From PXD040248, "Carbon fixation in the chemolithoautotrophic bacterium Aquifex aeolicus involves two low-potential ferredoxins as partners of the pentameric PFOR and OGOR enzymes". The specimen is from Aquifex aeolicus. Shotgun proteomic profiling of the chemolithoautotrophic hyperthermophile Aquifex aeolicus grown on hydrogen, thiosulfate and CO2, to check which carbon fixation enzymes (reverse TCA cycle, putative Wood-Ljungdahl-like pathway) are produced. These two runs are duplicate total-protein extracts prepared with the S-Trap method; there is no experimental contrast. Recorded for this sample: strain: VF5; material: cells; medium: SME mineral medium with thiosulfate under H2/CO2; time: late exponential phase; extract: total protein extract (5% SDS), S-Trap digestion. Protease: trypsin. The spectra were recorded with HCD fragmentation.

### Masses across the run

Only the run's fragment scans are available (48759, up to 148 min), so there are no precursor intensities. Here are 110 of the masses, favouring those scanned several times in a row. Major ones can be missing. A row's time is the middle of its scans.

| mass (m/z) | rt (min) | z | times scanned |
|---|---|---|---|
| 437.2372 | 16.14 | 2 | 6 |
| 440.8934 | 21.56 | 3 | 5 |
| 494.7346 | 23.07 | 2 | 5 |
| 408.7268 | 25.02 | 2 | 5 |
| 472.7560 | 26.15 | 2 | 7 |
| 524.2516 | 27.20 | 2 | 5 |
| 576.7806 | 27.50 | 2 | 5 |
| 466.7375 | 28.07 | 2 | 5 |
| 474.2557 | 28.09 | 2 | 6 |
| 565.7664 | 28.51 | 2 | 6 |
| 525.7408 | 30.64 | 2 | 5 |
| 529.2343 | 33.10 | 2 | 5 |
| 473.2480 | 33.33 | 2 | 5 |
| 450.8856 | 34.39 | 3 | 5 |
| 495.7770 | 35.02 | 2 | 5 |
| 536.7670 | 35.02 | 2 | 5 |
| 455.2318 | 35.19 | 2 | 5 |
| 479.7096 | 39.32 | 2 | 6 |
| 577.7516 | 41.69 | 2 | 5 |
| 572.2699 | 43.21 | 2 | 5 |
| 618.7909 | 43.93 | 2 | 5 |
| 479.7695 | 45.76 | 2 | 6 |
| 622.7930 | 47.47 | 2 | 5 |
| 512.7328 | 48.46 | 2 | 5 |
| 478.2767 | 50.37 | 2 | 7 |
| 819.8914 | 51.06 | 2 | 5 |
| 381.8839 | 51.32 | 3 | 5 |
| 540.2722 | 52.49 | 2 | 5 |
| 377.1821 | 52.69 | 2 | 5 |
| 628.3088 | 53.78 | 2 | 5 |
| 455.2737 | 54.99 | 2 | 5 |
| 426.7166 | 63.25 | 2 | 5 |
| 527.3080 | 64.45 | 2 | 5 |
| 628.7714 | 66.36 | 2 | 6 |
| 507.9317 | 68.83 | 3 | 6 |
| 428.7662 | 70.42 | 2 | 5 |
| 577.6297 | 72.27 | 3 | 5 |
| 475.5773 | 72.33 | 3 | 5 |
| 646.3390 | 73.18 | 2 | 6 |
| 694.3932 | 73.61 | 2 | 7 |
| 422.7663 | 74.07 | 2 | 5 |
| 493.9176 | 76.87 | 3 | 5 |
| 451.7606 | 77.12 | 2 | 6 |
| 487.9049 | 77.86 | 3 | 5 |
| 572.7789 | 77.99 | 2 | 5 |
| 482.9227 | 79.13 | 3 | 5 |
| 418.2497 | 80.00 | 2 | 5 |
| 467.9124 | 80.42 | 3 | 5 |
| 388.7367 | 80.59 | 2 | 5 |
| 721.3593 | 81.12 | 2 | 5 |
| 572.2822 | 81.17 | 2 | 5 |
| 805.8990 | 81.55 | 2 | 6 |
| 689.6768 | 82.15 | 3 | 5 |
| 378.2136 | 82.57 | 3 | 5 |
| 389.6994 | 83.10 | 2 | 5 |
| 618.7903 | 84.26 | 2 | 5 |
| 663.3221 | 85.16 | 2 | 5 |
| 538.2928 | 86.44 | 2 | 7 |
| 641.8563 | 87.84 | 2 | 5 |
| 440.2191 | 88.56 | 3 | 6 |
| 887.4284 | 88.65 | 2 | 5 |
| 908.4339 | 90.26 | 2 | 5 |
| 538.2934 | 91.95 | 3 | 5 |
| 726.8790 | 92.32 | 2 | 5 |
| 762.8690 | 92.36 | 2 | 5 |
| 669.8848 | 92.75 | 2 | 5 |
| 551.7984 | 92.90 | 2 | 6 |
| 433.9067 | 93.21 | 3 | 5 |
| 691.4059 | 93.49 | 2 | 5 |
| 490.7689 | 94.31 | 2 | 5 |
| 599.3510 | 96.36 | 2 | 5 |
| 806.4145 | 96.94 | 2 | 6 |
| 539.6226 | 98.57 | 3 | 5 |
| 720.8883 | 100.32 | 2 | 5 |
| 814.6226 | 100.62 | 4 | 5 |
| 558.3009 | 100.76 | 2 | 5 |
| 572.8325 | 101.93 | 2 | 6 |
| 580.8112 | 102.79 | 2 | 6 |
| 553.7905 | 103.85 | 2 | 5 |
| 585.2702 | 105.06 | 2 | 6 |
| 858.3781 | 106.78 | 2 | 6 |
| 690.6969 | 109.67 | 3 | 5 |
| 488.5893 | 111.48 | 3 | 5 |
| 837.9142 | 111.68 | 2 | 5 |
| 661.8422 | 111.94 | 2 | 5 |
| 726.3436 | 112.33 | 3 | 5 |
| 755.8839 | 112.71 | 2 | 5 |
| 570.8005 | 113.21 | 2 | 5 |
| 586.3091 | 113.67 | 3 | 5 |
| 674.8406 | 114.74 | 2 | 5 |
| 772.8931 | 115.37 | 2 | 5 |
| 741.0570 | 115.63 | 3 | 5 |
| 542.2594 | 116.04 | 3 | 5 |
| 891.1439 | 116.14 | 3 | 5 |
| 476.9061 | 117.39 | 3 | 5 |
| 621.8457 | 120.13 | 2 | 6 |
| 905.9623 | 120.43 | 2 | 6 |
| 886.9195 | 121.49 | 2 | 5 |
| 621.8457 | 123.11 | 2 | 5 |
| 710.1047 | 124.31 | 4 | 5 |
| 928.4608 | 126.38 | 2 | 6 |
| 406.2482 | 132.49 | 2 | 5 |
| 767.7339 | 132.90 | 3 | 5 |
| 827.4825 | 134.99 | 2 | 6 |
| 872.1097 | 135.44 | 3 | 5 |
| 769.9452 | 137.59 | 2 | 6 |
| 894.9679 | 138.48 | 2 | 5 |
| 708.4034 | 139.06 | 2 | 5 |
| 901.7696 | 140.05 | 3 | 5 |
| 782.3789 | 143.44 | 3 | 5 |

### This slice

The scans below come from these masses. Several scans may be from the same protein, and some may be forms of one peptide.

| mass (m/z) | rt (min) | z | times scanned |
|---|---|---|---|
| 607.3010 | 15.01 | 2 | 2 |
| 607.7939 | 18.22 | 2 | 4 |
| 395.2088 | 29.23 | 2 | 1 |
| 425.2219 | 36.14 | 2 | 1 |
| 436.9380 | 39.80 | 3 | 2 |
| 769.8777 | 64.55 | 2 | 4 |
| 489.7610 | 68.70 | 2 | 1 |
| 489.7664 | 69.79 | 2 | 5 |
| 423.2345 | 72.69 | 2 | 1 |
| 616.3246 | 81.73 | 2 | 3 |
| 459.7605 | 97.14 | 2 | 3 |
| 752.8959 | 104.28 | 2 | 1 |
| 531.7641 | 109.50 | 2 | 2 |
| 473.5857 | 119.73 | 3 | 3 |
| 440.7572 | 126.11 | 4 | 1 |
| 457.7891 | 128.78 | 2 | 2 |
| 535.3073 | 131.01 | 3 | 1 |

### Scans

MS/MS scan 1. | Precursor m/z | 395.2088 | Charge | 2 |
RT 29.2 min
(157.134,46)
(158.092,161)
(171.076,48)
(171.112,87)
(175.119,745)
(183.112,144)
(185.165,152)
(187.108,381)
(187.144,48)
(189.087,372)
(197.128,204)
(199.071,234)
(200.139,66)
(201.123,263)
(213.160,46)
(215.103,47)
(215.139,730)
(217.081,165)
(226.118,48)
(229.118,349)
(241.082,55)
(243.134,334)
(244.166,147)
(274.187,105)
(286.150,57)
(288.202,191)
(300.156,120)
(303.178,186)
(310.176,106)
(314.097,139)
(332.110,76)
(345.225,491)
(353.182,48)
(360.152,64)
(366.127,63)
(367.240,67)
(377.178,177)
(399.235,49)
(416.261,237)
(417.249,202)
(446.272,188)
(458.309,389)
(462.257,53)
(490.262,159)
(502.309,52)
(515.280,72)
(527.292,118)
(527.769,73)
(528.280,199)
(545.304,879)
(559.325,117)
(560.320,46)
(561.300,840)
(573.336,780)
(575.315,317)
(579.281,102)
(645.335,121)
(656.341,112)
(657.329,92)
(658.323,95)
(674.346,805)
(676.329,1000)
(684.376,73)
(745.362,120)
Candidate: IDALSDR (0.90)
Source protein: GTPase Obg (obg, O67849)
Annotated peaks: 158.09 (y1-NH3); 175.12 (y1); 201.12 (a2); 229.12 (b2); 300.16 (b3); 360.15 (y3-NH3); 377.18 (y3); 490.26 (y4); 561.30 (y5); 676.33 (y6)
Another precursor seems to contribute: LEELGAR (2+, m/z 394.22): 243.13 (b2); 303.18 (y3); 416.26 (y4); 545.30 (y5); 674.35 (y6)

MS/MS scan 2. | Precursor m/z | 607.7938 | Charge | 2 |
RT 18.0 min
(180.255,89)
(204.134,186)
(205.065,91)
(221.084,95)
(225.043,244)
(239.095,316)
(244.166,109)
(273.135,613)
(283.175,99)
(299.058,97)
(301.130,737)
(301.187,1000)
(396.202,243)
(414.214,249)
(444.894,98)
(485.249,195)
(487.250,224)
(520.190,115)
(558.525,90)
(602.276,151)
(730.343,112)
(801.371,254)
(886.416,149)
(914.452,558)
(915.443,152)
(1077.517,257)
Candidate: HYIAQN[Deamidated]GEPGK (0.99)
Source protein: GTPase Obg (obg, O67849)
Annotated peaks: 204.13 (y2); 273.14 (a2); 283.18 (y3-H2O); 301.13 (b2); 301.19 (y3); 396.20 (b3-H2O); 414.21 (b3); 485.25 (b4); 487.25 (y5); 602.28 (y6); 730.34 (y7); 801.37 (y8); 914.45 (y9); 1077.52 (y10)

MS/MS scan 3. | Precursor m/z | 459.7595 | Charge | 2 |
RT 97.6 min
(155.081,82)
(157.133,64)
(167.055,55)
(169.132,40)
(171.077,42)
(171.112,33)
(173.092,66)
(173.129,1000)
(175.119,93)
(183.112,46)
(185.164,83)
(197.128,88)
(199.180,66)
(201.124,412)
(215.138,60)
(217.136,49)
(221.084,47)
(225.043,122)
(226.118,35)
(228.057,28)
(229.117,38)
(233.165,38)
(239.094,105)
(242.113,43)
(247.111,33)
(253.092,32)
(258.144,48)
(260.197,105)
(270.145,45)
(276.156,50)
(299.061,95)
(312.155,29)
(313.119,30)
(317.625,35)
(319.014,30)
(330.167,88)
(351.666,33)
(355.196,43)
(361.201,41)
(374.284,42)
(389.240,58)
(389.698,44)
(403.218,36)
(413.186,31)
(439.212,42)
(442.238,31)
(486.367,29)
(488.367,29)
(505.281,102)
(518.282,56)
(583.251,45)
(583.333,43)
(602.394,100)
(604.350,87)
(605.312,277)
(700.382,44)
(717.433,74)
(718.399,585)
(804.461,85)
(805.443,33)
Candidate: SLLSELEK (0.99)
Source protein: GTPase Obg (obg, O67849)
Annotated peaks: 173.13 (a2); 183.11 (b2-H2O); 201.12 (b2); 258.14 (y2-H2O); 276.16 (y2); 312.16 (int(LSE-H2O)); 330.17 (int(LSE)); 389.24 (y3); 518.28 (y4); 605.31 (y5); 700.38 (y6-H2O); 718.40 (y6)

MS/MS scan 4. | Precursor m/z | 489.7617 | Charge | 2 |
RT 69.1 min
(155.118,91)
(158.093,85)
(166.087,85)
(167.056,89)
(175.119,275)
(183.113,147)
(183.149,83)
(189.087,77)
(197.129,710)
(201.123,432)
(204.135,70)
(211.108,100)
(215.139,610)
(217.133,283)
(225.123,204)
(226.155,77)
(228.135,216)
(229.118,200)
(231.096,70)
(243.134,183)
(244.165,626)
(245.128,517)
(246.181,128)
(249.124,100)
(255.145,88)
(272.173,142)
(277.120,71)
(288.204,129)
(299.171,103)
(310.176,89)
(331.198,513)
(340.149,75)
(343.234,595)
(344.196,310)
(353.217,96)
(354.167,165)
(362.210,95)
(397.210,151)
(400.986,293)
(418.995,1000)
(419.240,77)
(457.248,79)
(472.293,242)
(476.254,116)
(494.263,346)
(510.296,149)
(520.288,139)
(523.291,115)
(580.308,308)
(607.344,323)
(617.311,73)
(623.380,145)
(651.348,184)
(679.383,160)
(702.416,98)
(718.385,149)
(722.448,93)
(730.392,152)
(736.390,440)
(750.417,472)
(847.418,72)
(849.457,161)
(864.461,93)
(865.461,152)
Candidate: ELELYSPK (0.99)
Source protein: GTPase Obg (obg, O67849)
Annotated peaks: 215.14 (a2); 225.12 (b2-H2O); 226.16 (y2-H2O); 243.13 (b2); 244.17 (y2); 331.20 (y3); 354.17 (b3-H2O); 476.25 (y4-H2O); 494.26 (y4); 607.34 (y5); 718.39 (y6-H2O); 736.39 (y6)

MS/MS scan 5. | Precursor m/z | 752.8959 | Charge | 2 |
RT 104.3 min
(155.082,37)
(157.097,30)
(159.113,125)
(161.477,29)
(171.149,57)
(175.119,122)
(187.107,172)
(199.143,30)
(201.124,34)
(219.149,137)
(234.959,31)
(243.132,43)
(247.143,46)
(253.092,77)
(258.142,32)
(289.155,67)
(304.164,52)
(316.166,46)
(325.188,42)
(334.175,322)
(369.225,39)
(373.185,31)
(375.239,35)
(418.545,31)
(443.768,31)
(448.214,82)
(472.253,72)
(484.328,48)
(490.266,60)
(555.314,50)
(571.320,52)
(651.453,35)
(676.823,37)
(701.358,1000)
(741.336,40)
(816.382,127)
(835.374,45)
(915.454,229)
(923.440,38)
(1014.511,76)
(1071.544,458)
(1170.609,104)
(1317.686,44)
Candidate: unidentified

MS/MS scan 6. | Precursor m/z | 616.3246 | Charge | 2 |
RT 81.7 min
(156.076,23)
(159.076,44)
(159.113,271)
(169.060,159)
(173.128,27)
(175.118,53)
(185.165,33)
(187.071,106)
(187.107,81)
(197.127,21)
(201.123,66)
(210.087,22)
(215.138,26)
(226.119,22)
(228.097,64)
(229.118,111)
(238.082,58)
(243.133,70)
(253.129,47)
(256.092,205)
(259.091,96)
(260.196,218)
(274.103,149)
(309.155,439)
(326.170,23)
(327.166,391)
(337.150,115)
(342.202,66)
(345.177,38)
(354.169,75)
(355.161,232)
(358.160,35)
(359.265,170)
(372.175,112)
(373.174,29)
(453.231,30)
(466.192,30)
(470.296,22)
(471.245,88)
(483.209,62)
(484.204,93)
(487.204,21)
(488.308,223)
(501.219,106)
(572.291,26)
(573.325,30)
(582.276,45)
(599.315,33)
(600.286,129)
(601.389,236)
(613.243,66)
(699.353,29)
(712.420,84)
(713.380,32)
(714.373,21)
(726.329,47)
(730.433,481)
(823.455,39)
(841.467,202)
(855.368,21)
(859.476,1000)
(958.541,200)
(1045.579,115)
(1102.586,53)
Candidate: EGSVEEIEVIK (0.99)
Source protein: Uncharacterized protein aq_1978 (aq_1978, O67787)
Annotated peaks: 159.08 (a2); 159.11 (int(SV-CO)); 169.06 (b2-H2O); 187.07 (b2); 187.11 (int(SV)); 201.12 (int(VE-CO)); 215.14 (int(EI-CO)); 229.12 (int(VE)); 243.13 (int(EI)); 256.09 (b3-H2O); 259.09 (int(EE)); 260.20 (y2); 274.10 (b3); 342.20 (int(IEV)); 345.18 (a4); 355.16 (b4-H2O); 358.16 (int(VEE)); 359.27 (y3); 372.18 (int(EEI)); 373.17 (b4); 470.30 (y4-H2O); 471.25 (int(VEEI)); 484.20 (b5-H2O); 488.31 (y4); 501.22 (int(EEIE)); 601.39 (y5); 613.24 (b6-H2O); 712.42 (y6-H2O); 726.33 (b7-H2O); 730.43 (y6); 841.47 (y7-H2O); 855.37 (b8-H2O); 859.48 (y7); 958.54 (y8); 1045.58 (y9)

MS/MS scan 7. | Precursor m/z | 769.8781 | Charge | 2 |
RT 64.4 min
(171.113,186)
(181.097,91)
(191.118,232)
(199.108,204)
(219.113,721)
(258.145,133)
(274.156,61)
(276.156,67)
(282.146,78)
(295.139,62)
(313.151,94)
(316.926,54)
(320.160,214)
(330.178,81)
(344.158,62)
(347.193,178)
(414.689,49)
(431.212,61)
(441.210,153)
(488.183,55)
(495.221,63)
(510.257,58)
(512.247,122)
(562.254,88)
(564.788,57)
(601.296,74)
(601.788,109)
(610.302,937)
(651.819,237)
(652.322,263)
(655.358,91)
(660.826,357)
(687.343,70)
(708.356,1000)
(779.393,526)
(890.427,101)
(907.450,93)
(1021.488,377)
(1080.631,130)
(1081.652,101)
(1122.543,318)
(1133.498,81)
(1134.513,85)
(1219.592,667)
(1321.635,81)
Candidate: FATPTNQAPTYAEK (0.99)
Source protein: GTPase Obg (obg, O67849)
Annotated peaks: 171.11 (int(TP-CO)); 181.10 (int(TP-H2O)); 191.12 (a2); 199.11 (int(TP)); 219.11 (b2); 258.15 (y2-H2O); 276.16 (y2); 295.14 (int(PTN-H2O)); 313.15 (int(PTN)); 320.16 (b3); 344.16 (int(TNQ)); 347.19 (y3); 441.21 (int(PTNQ)); 510.26 (y4); 512.25 (int(PTNQA)); 562.25 (int(PTYAE)); 601.30 (y11-H2O^2); 601.79 (y11-NH3^2); 610.30 (y11^2); 651.82 (y12-H2O^2); 652.32 (y12-H2O^2 isotope); 660.83 (y12^2); 687.34 (y13-H2O^2); 708.36 (y6); 779.39 (y7); 890.43 (y8-NH3); 907.45 (y8); 1021.49 (y9); 1122.54 (y10); 1219.59 (y11)

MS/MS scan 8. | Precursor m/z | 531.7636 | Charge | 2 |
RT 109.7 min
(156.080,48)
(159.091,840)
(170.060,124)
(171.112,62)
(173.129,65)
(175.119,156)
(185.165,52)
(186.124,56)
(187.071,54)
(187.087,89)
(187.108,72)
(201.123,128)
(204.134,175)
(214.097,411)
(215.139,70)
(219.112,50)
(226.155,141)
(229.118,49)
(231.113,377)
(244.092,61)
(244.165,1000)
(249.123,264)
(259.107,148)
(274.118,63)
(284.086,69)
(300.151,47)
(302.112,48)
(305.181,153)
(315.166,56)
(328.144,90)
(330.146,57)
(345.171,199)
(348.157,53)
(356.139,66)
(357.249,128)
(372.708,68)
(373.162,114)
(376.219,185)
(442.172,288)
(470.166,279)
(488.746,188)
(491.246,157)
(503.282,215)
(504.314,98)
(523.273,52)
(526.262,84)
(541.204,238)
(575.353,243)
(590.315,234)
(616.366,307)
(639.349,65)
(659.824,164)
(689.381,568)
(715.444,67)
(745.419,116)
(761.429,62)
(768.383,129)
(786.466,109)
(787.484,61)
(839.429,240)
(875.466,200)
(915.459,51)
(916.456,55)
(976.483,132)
Candidate: EGDWAFIPK (0.90)
Source protein: Uncharacterized protein aq_1978 (aq_1978, O67787)
Annotated peaks: 159.09 (imm(W)); 187.07 (b2); 226.16 (y2-H2O); 244.17 (y2); 284.09 (b3-H2O); 357.25 (y3); 372.71 (y6-NH3^2); 470.17 (b4-H2O); 504.31 (y4); 541.20 (b5-H2O); 575.35 (y5); 761.43 (y6); 915.46 (y8-H2O); 916.46 (y8-NH3)
Another precursor seems to contribute: WWVVDATGK (2+, m/z 531.27): 204.13 (y2); 305.18 (y3); 373.16 (b2); 376.22 (y4); 491.25 (y5); 590.32 (y6); 689.38 (y7)

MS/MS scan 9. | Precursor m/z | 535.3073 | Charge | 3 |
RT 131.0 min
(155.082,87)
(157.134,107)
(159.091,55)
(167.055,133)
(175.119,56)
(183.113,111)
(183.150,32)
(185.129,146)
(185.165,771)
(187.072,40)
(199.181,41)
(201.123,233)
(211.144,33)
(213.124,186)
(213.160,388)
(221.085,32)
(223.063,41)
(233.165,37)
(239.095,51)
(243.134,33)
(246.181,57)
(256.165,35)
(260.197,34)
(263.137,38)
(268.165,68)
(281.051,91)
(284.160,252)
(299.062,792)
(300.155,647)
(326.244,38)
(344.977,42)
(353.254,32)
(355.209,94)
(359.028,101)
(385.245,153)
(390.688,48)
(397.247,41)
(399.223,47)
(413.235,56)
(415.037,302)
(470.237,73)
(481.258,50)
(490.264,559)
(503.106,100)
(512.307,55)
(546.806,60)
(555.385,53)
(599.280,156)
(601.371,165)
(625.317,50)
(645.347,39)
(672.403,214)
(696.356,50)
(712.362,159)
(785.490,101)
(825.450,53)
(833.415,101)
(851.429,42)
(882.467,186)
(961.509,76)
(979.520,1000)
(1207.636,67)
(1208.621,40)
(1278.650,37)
Candidate: LVIADIPGLIEDAHK (0.99)
Source protein: GTPase Obg (obg, O67849)
Annotated peaks: 155.08 (int(PG)); 157.13 (int(IA-CO)); 183.15 (int(IP-CO)); 185.13 (int(IA)); 185.17 (a2); 187.07 (int(AD)); 211.14 (int(IP)); 213.16 (b2); 243.13 (int(IE)); 268.17 (int(IPG)); 300.16 (int(IAD)); 326.24 (b3); 355.21 (y3); 399.22 (int(VIAD)); 470.24 (y4); 481.26 (y9-H2O^2); 490.26 (y9^2); 512.31 (b5); 546.81 (y10^2); 599.28 (y5); 625.32 (int(PGLIED)); 712.36 (y6); 825.45 (y7); 882.47 (y8); 961.51 (y9-H2O); 979.52 (y9); 1207.64 (y11)

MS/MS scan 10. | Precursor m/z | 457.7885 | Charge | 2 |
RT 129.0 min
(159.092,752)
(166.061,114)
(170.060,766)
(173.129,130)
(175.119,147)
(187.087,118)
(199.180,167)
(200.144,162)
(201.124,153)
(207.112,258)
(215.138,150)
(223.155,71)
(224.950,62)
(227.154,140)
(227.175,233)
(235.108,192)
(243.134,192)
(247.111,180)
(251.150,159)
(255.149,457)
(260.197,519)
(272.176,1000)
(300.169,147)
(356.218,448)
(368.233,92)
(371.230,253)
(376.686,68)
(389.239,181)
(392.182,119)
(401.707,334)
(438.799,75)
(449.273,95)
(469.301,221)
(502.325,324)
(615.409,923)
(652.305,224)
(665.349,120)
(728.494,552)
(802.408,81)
Candidate: WIILELK (0.99)
Source protein: GTPase Obg (obg, O67849)
Annotated peaks: 159.09 (imm(W)); 199.18 (int(II-CO)); 215.14 (int(LE-CO)); 227.18 (int(II)); 243.13 (int(LE)); 260.20 (y2); 272.18 (a2); 300.17 (b2); 356.22 (int(ILE)); 371.23 (y3-H2O); 389.24 (y3); 449.27 (precursor-NH3^2); 469.30 (int(IILE)); 502.33 (y4); 615.41 (y5); 728.49 (y6)

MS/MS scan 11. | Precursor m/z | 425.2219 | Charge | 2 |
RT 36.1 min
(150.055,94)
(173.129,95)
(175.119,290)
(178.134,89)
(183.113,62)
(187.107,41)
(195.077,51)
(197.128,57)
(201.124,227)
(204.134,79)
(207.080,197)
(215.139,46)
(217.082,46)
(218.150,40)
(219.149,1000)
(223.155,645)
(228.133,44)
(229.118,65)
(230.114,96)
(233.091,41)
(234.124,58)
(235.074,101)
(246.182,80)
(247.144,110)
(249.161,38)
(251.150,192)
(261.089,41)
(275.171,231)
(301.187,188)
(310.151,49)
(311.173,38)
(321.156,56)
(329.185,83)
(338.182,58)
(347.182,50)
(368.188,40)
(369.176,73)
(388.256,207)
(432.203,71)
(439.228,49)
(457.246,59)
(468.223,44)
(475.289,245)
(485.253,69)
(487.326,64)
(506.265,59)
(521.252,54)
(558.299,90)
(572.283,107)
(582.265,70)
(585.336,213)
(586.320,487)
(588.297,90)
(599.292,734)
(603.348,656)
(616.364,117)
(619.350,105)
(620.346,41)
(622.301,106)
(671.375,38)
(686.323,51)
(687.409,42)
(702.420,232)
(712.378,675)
Candidate: GAVHFYR (0.90)
Source protein: Uncharacterized protein aq_1978 (aq_1978, O67787)
Annotated peaks: 175.12 (y1); 228.13 (b3); 321.16 (y2-NH3); 338.18 (y2); 347.18 (b4-H2O); 468.22 (y3-NH3); 485.25 (y3); 622.30 (y4)
Another precursor seems to contribute: FVQSLGAK (2+, m/z 425.24): 218.15 (y2); 247.14 (b2); 275.17 (y3); 388.26 (y4); 475.29 (y5); 603.35 (y6); 702.42 (y7)

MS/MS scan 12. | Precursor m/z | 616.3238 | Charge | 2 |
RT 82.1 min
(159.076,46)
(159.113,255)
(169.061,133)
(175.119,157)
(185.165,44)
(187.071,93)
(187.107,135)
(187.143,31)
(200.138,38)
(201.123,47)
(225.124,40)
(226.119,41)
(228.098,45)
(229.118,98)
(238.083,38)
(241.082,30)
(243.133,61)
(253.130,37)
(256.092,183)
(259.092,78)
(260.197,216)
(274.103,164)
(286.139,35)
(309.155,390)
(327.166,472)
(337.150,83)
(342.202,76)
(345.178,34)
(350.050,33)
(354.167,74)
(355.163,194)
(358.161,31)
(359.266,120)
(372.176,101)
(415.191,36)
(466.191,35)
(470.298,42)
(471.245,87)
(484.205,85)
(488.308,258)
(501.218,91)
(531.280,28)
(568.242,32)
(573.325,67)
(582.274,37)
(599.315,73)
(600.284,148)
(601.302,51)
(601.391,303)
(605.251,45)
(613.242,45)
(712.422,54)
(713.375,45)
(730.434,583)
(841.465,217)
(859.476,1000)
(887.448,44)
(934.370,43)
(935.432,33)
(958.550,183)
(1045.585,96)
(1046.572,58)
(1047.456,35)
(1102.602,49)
The same precursor as scan 6 and at about the same time. The peaks in common include scan 6's y2, y3, y4, y5, y6, y7, y8 and y9.
Candidate: EGSVEEIEVIK (0.99)
Source protein: Uncharacterized protein aq_1978 (aq_1978, O67787)
Annotated peaks: 159.08 (a2); 159.11 (int(SV-CO)); 169.06 (b2-H2O); 187.07 (b2); 187.11 (int(SV)); 201.12 (int(VE-CO)); 225.12 (int(EI-H2O)); 229.12 (int(VE)); 241.08 (int(EE-H2O)); 243.13 (int(EI)); 256.09 (b3-H2O); 259.09 (int(EE)); 260.20 (y2); 274.10 (b3); 342.20 (int(IEV)); 354.17 (int(EEI-H2O)); 355.16 (b4-H2O); 358.16 (int(VEE)); 359.27 (y3); 372.18 (int(EEI)); 470.30 (y4-H2O); 471.25 (int(VEEI)); 484.21 (b5-H2O); 488.31 (y4); 501.22 (int(EEIE)); 601.39 (y5); 613.24 (b6-H2O); 712.42 (y6-H2O); 730.43 (y6); 841.47 (y7-H2O); 859.48 (y7); 958.55 (y8); 1045.59 (y9); 1102.60 (y10)

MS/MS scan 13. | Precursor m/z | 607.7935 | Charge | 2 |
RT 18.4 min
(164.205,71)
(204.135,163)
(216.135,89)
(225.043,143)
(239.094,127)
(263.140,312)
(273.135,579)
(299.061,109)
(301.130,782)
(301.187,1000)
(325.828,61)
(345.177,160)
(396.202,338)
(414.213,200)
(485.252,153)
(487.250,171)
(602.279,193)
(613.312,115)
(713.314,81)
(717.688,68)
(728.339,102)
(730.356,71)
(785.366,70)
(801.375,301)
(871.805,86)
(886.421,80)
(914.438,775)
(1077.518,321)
The same precursor as scan 2 and at about the same time. Recurring here: that scan's b3, b4, y2, y3, y5, y6, y8 and y10.
Candidate: HYIAQN[Deamidated]GEPGK (0.99)
Source protein: GTPase Obg (obg, O67849)
Annotated peaks: 204.14 (y2); 273.14 (a2); 301.13 (b2); 301.19 (y3); 396.20 (b3-H2O); 414.21 (b3); 485.25 (b4); 487.25 (y5); 602.28 (y6); 613.31 (b5); 713.31 (y7-NH3); 728.34 (b6); 785.37 (b7); 801.38 (y8); 1077.52 (y10)

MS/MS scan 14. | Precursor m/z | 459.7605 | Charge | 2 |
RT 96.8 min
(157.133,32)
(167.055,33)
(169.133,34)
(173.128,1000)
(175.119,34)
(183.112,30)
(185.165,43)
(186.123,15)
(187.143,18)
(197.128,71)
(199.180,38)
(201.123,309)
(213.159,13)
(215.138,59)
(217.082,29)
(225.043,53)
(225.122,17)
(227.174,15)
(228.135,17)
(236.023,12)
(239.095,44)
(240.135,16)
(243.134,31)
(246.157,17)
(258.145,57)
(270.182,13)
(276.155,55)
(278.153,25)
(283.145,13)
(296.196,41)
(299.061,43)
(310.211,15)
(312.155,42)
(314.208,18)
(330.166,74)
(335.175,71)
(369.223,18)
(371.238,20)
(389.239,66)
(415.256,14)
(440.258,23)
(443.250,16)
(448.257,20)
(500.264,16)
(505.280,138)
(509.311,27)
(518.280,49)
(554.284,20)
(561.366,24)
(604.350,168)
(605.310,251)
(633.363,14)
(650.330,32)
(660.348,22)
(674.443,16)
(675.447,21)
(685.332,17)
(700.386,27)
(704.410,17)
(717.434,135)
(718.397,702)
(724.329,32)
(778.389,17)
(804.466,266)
Same precursor as scan 3. The peaks in common include scan 3's b2, y2, y3, y4, y5 and y6.
Candidate: SLLSELEK (0.99)
Source protein: GTPase Obg (obg, O67849)
Annotated peaks: 173.13 (a2); 183.11 (b2-H2O); 199.18 (int(LL-CO)); 201.12 (b2); 215.14 (int(EL-CO)); 217.08 (int(SE)); 225.12 (int(EL-H2O)); 227.17 (int(LL)); 243.13 (int(EL)); 258.15 (y2-H2O); 276.16 (y2); 296.20 (b3-H2O); 312.16 (int(LSE-H2O)); 314.21 (b3); 330.17 (int(LSE)); 389.24 (y3); 443.25 (int(LLSE)); 500.26 (y4-H2O); 518.28 (y4); 605.31 (y5); 700.39 (y6-H2O); 718.40 (y6)

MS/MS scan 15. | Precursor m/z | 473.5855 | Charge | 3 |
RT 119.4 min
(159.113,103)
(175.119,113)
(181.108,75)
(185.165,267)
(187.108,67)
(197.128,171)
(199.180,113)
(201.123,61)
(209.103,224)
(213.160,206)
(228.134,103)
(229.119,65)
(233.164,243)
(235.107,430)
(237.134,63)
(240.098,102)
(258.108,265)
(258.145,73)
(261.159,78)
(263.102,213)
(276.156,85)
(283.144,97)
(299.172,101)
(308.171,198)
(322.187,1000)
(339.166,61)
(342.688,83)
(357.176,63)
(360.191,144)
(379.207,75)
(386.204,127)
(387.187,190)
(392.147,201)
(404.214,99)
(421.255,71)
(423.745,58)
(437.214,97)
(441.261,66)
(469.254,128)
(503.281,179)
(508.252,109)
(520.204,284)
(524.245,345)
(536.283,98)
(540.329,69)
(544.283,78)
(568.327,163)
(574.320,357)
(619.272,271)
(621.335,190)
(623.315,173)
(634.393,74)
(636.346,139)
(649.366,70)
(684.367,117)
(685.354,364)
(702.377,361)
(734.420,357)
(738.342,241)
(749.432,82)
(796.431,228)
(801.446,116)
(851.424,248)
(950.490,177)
Candidate: FLAHVIDVSDFR (0.99)
Source protein: GTPase Obg (obg, O67849)
Annotated peaks: 175.12 (y1); 233.16 (a2); 261.16 (b2); 308.17 (int(AHV)); 322.19 (y2); 421.26 (int(LAHV)); 437.21 (y3); 441.26 (a4); 469.25 (b4); 524.25 (y4); 540.33 (a5); 544.28 (y9^2); 568.33 (b5); 623.32 (y5); 636.35 (y11^2); 738.34 (y6); 796.43 (b7); 851.42 (y7); 950.49 (y8)
Another precursor seems to contribute: DFEQVVQAVQEK (3+, m/z 473.91): 263.10 (b2); 276.16 (y2); 392.15 (b3); 404.21 (y3); 503.28 (y4); 520.20 (b4); 574.32 (y5); 619.27 (b5); 702.38 (y6); 801.45 (y7)

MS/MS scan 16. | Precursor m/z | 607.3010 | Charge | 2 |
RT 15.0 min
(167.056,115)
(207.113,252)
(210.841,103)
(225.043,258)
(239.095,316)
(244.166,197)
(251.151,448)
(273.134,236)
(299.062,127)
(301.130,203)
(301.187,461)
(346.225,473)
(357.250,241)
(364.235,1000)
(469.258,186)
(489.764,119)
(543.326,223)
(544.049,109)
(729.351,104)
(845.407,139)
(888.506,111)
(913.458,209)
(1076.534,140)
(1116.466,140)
Relative to scan 13, this peptide measures about 0.98 Da lighter. Recurring here: scan 13's b2 and y3. Shifted by that mass: that scan's y10 to 1076.53.
Candidate: HYIAQNGEPGK (0.90)
Source protein: GTPase Obg (obg, O67849)
Annotated peaks: 273.13 (a2); 301.13 (b2); 301.19 (y3); 729.35 (y7); 913.46 (y9); 1076.53 (y10)

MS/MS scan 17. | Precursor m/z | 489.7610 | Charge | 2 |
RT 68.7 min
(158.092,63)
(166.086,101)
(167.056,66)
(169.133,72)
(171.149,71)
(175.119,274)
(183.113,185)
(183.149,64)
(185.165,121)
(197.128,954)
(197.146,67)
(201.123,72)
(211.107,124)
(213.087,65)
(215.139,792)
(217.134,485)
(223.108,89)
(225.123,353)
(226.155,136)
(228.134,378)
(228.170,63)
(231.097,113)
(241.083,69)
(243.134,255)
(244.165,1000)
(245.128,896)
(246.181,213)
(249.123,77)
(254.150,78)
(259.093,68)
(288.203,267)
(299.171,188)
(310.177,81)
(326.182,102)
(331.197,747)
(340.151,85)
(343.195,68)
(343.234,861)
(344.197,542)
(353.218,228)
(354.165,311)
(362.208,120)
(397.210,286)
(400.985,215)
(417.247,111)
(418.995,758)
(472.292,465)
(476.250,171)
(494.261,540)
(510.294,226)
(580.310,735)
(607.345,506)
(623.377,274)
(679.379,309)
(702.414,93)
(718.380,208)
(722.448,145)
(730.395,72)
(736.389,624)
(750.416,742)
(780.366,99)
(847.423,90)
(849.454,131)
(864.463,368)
Same precursor as scan 4 and at about the same time. Shared peaks include that scan's b2, y2, y3, y4, y5 and y6.
Candidate: ELELYSPK (0.99)
Source protein: GTPase Obg (obg, O67849)
Annotated peaks: 215.14 (a2); 225.12 (b2-H2O); 226.16 (y2-H2O); 243.13 (b2); 244.17 (y2); 331.20 (y3); 354.17 (b3-H2O); 476.25 (y4-H2O); 494.26 (y4); 607.35 (y5); 718.38 (y6-H2O); 736.39 (y6)

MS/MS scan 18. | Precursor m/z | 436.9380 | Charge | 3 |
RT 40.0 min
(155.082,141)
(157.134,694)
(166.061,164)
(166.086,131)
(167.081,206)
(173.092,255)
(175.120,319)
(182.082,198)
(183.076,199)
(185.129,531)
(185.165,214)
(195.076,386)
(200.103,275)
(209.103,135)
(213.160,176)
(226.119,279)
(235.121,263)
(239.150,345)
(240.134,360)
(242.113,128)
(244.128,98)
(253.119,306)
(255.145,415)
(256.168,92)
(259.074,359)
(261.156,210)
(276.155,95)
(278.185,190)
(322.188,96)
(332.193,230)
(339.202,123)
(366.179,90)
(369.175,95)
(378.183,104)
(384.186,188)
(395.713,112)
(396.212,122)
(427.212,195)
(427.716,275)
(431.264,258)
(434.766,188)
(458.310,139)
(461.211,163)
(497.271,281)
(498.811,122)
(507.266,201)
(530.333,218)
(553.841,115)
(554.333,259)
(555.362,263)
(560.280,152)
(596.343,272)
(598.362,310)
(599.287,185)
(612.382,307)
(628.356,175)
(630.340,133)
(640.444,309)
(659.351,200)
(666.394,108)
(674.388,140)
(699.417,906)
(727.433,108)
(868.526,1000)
Candidate: LAQKPQIVVANK (0.99)
Source protein: GTPase Obg (obg, O67849)
Annotated peaks: 157.13 (a2); 185.13 (b2); 244.13 (y2-NH3); 261.16 (y2); 332.19 (y3); 339.20 (int(PQI)); 431.26 (y4); 434.77 (y8^2); 498.81 (y9^2); 530.33 (y5); 554.33 (y10-NH3^2); 598.36 (y11^2); 666.39 (b6); 868.53 (y8)

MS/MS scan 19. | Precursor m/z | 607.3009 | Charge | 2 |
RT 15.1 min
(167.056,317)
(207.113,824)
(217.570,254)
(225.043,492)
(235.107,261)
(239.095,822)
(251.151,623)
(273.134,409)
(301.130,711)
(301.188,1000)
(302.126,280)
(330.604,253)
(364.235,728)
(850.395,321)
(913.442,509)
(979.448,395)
Candidate: HYIAQNGEPGK (0.60); else anything else (0.40)
Source protein: GTPase Obg (obg, O67849), if the peptide is right
Annotated peaks: 273.13 (a2); 301.13 (b2); 301.19 (y3)

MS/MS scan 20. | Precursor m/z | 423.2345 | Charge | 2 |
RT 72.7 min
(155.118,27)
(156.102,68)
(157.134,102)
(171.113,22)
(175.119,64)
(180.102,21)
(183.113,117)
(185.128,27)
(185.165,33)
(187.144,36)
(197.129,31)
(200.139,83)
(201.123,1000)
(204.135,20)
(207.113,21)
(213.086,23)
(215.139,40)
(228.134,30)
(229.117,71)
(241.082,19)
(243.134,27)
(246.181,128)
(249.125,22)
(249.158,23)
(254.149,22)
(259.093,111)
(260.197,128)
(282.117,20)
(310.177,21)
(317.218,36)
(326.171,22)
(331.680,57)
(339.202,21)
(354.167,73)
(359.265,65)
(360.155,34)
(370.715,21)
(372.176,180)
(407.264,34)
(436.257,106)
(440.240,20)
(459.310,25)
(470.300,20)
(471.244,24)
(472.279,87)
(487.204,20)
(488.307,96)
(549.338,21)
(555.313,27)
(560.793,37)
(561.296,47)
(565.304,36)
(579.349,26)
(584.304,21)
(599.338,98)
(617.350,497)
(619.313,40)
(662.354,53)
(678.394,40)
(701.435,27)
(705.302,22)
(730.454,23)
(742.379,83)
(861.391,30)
Candidate: DIEELVK (0.90)
Source protein: Uncharacterized protein aq_1978 (aq_1978, O67787)
Annotated peaks: 201.12 (a2); 215.14 (int(IE-CO)); 229.12 (b2); 241.08 (int(EE-H2O)); 243.13 (int(IE)); 246.18 (y2); 259.09 (int(EE)); 354.17 (int(IEE-H2O)); 359.27 (y3); 372.18 (int(IEE)); 470.30 (y4-H2O); 471.24 (int(EELV)); 487.20 (b4); 488.31 (y4); 599.34 (y5-H2O); 617.35 (y5)

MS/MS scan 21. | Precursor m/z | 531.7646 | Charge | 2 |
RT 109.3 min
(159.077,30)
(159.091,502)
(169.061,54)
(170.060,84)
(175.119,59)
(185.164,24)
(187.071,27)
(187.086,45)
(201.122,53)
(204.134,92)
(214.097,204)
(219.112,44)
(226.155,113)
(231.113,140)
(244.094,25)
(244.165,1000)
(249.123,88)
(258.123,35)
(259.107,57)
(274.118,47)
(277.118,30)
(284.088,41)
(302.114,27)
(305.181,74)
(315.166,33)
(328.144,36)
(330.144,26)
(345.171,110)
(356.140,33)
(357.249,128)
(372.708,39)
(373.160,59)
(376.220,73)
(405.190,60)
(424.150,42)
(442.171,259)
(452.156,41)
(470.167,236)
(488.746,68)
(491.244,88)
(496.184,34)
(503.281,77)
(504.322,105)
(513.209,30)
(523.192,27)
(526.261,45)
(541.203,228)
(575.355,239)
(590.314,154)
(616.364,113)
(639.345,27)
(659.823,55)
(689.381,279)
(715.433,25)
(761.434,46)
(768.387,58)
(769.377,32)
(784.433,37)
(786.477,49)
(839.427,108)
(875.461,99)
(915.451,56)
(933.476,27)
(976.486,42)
The same precursor as scan 8 and at about the same time. Shared peaks include that scan's b2, y2, y3, y4, y5 and y6.
Candidate: EGDWAFIPK (0.99)
Source protein: Uncharacterized protein aq_1978 (aq_1978, O67787)
Annotated peaks: 159.08 (a2); 159.09 (imm(W)); 169.06 (b2-H2O); 187.07 (b2); 219.11 (int(AF)); 226.16 (y2-H2O); 244.17 (y2); 258.12 (int(WA)); 274.12 (int(DW-CO)); 284.09 (b3-H2O); 302.11 (int(DW)); 357.25 (y3); 372.71 (y6-NH3^2); 405.19 (int(WAF)); 470.17 (b4-H2O); 504.32 (y4); 541.20 (b5-H2O); 575.36 (y5); 761.43 (y6); 933.48 (y8)
Another precursor seems to contribute: WWVVDATGK (2+, m/z 531.27): 204.13 (y2); 305.18 (y3); 376.22 (y4); 491.24 (y5); 590.31 (y6); 689.38 (y7); 875.46 (y8)

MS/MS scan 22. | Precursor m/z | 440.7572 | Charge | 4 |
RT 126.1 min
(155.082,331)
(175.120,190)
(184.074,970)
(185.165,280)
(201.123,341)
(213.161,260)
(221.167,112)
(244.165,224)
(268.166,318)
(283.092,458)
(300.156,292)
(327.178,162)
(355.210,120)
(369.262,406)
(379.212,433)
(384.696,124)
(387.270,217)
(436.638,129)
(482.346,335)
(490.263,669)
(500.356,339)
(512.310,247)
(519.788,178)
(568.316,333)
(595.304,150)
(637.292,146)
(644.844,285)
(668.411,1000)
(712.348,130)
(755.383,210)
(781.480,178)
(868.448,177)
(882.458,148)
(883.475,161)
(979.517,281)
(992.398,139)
Relative to scan 9, the neutral mass is about 156.10 Da heavier. The peaks in common include that scan's y3, y6, y8, y9 and y9^2. Moved by the same mass: that scan's b2 to 369.26 (b3 here), b3 to 482.35 (b4 here), b5 to 668.41 (b6 here).
Candidate: RLVIADIPGLIEDAHK (0.90)
Source protein: GTPase Obg (obg, O67849)
Annotated peaks: 268.17 (int(IPG)); 300.16 (int(IAD)); 327.18 (y9^3); 355.21 (y3); 369.26 (b3); 482.35 (b4); 490.26 (y9^2); 595.30 (y11-H2O^2); 668.41 (b6); 712.35 (y6); 781.48 (b7); 882.46 (y8); 979.52 (y9)

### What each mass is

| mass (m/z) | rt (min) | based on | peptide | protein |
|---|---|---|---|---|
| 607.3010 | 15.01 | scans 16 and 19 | HYIAQNGEPGK | obg |
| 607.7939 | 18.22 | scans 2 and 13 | HYIAQN[Deamidated]GEPGK | obg |
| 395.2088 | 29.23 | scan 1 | IDALSDR | obg |
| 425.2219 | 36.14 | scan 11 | GAVHFYR | aq_1978 |
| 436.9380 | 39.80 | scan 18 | LAQKPQIVVANK | obg |
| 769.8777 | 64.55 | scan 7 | FATPTNQAPTYAEK | obg |
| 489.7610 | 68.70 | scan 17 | ELELYSPK | obg |
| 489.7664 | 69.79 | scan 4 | ELELYSPK | obg |
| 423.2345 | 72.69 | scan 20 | DIEELVK | aq_1978 |
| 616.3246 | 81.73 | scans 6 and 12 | EGSVEEIEVIK | aq_1978 |
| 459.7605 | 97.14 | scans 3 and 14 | SLLSELEK | obg |
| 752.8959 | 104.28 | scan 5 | not assigned | - |
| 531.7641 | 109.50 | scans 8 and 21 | EGDWAFIPK | aq_1978 |
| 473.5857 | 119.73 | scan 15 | FLAHVIDVSDFR | obg |
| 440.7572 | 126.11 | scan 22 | RLVIADIPGLIEDAHK | obg |
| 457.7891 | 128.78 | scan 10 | WIILELK | obg |
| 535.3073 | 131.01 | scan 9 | LVIADIPGLIEDAHK | obg |

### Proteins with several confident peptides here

- Scans 1, 2, 3, 4, 7, 9, 10, 13, 14, 15, 16, 17, 18 and 22: 10 peptides of GTPase Obg (obg, O67849). These scans cover residues 65-75, 131-144, 152-158, 209-224, 241-252 and 266-300 of its 343 residues. Scan 19 may belong here too.
- Scans 6, 8, 11, 12, 20 and 21: 4 peptides of Uncharacterized protein aq_1978 (aq_1978, O67787). These scans cover residues 11-17, 20-30 and 80-95 of its 121 residues.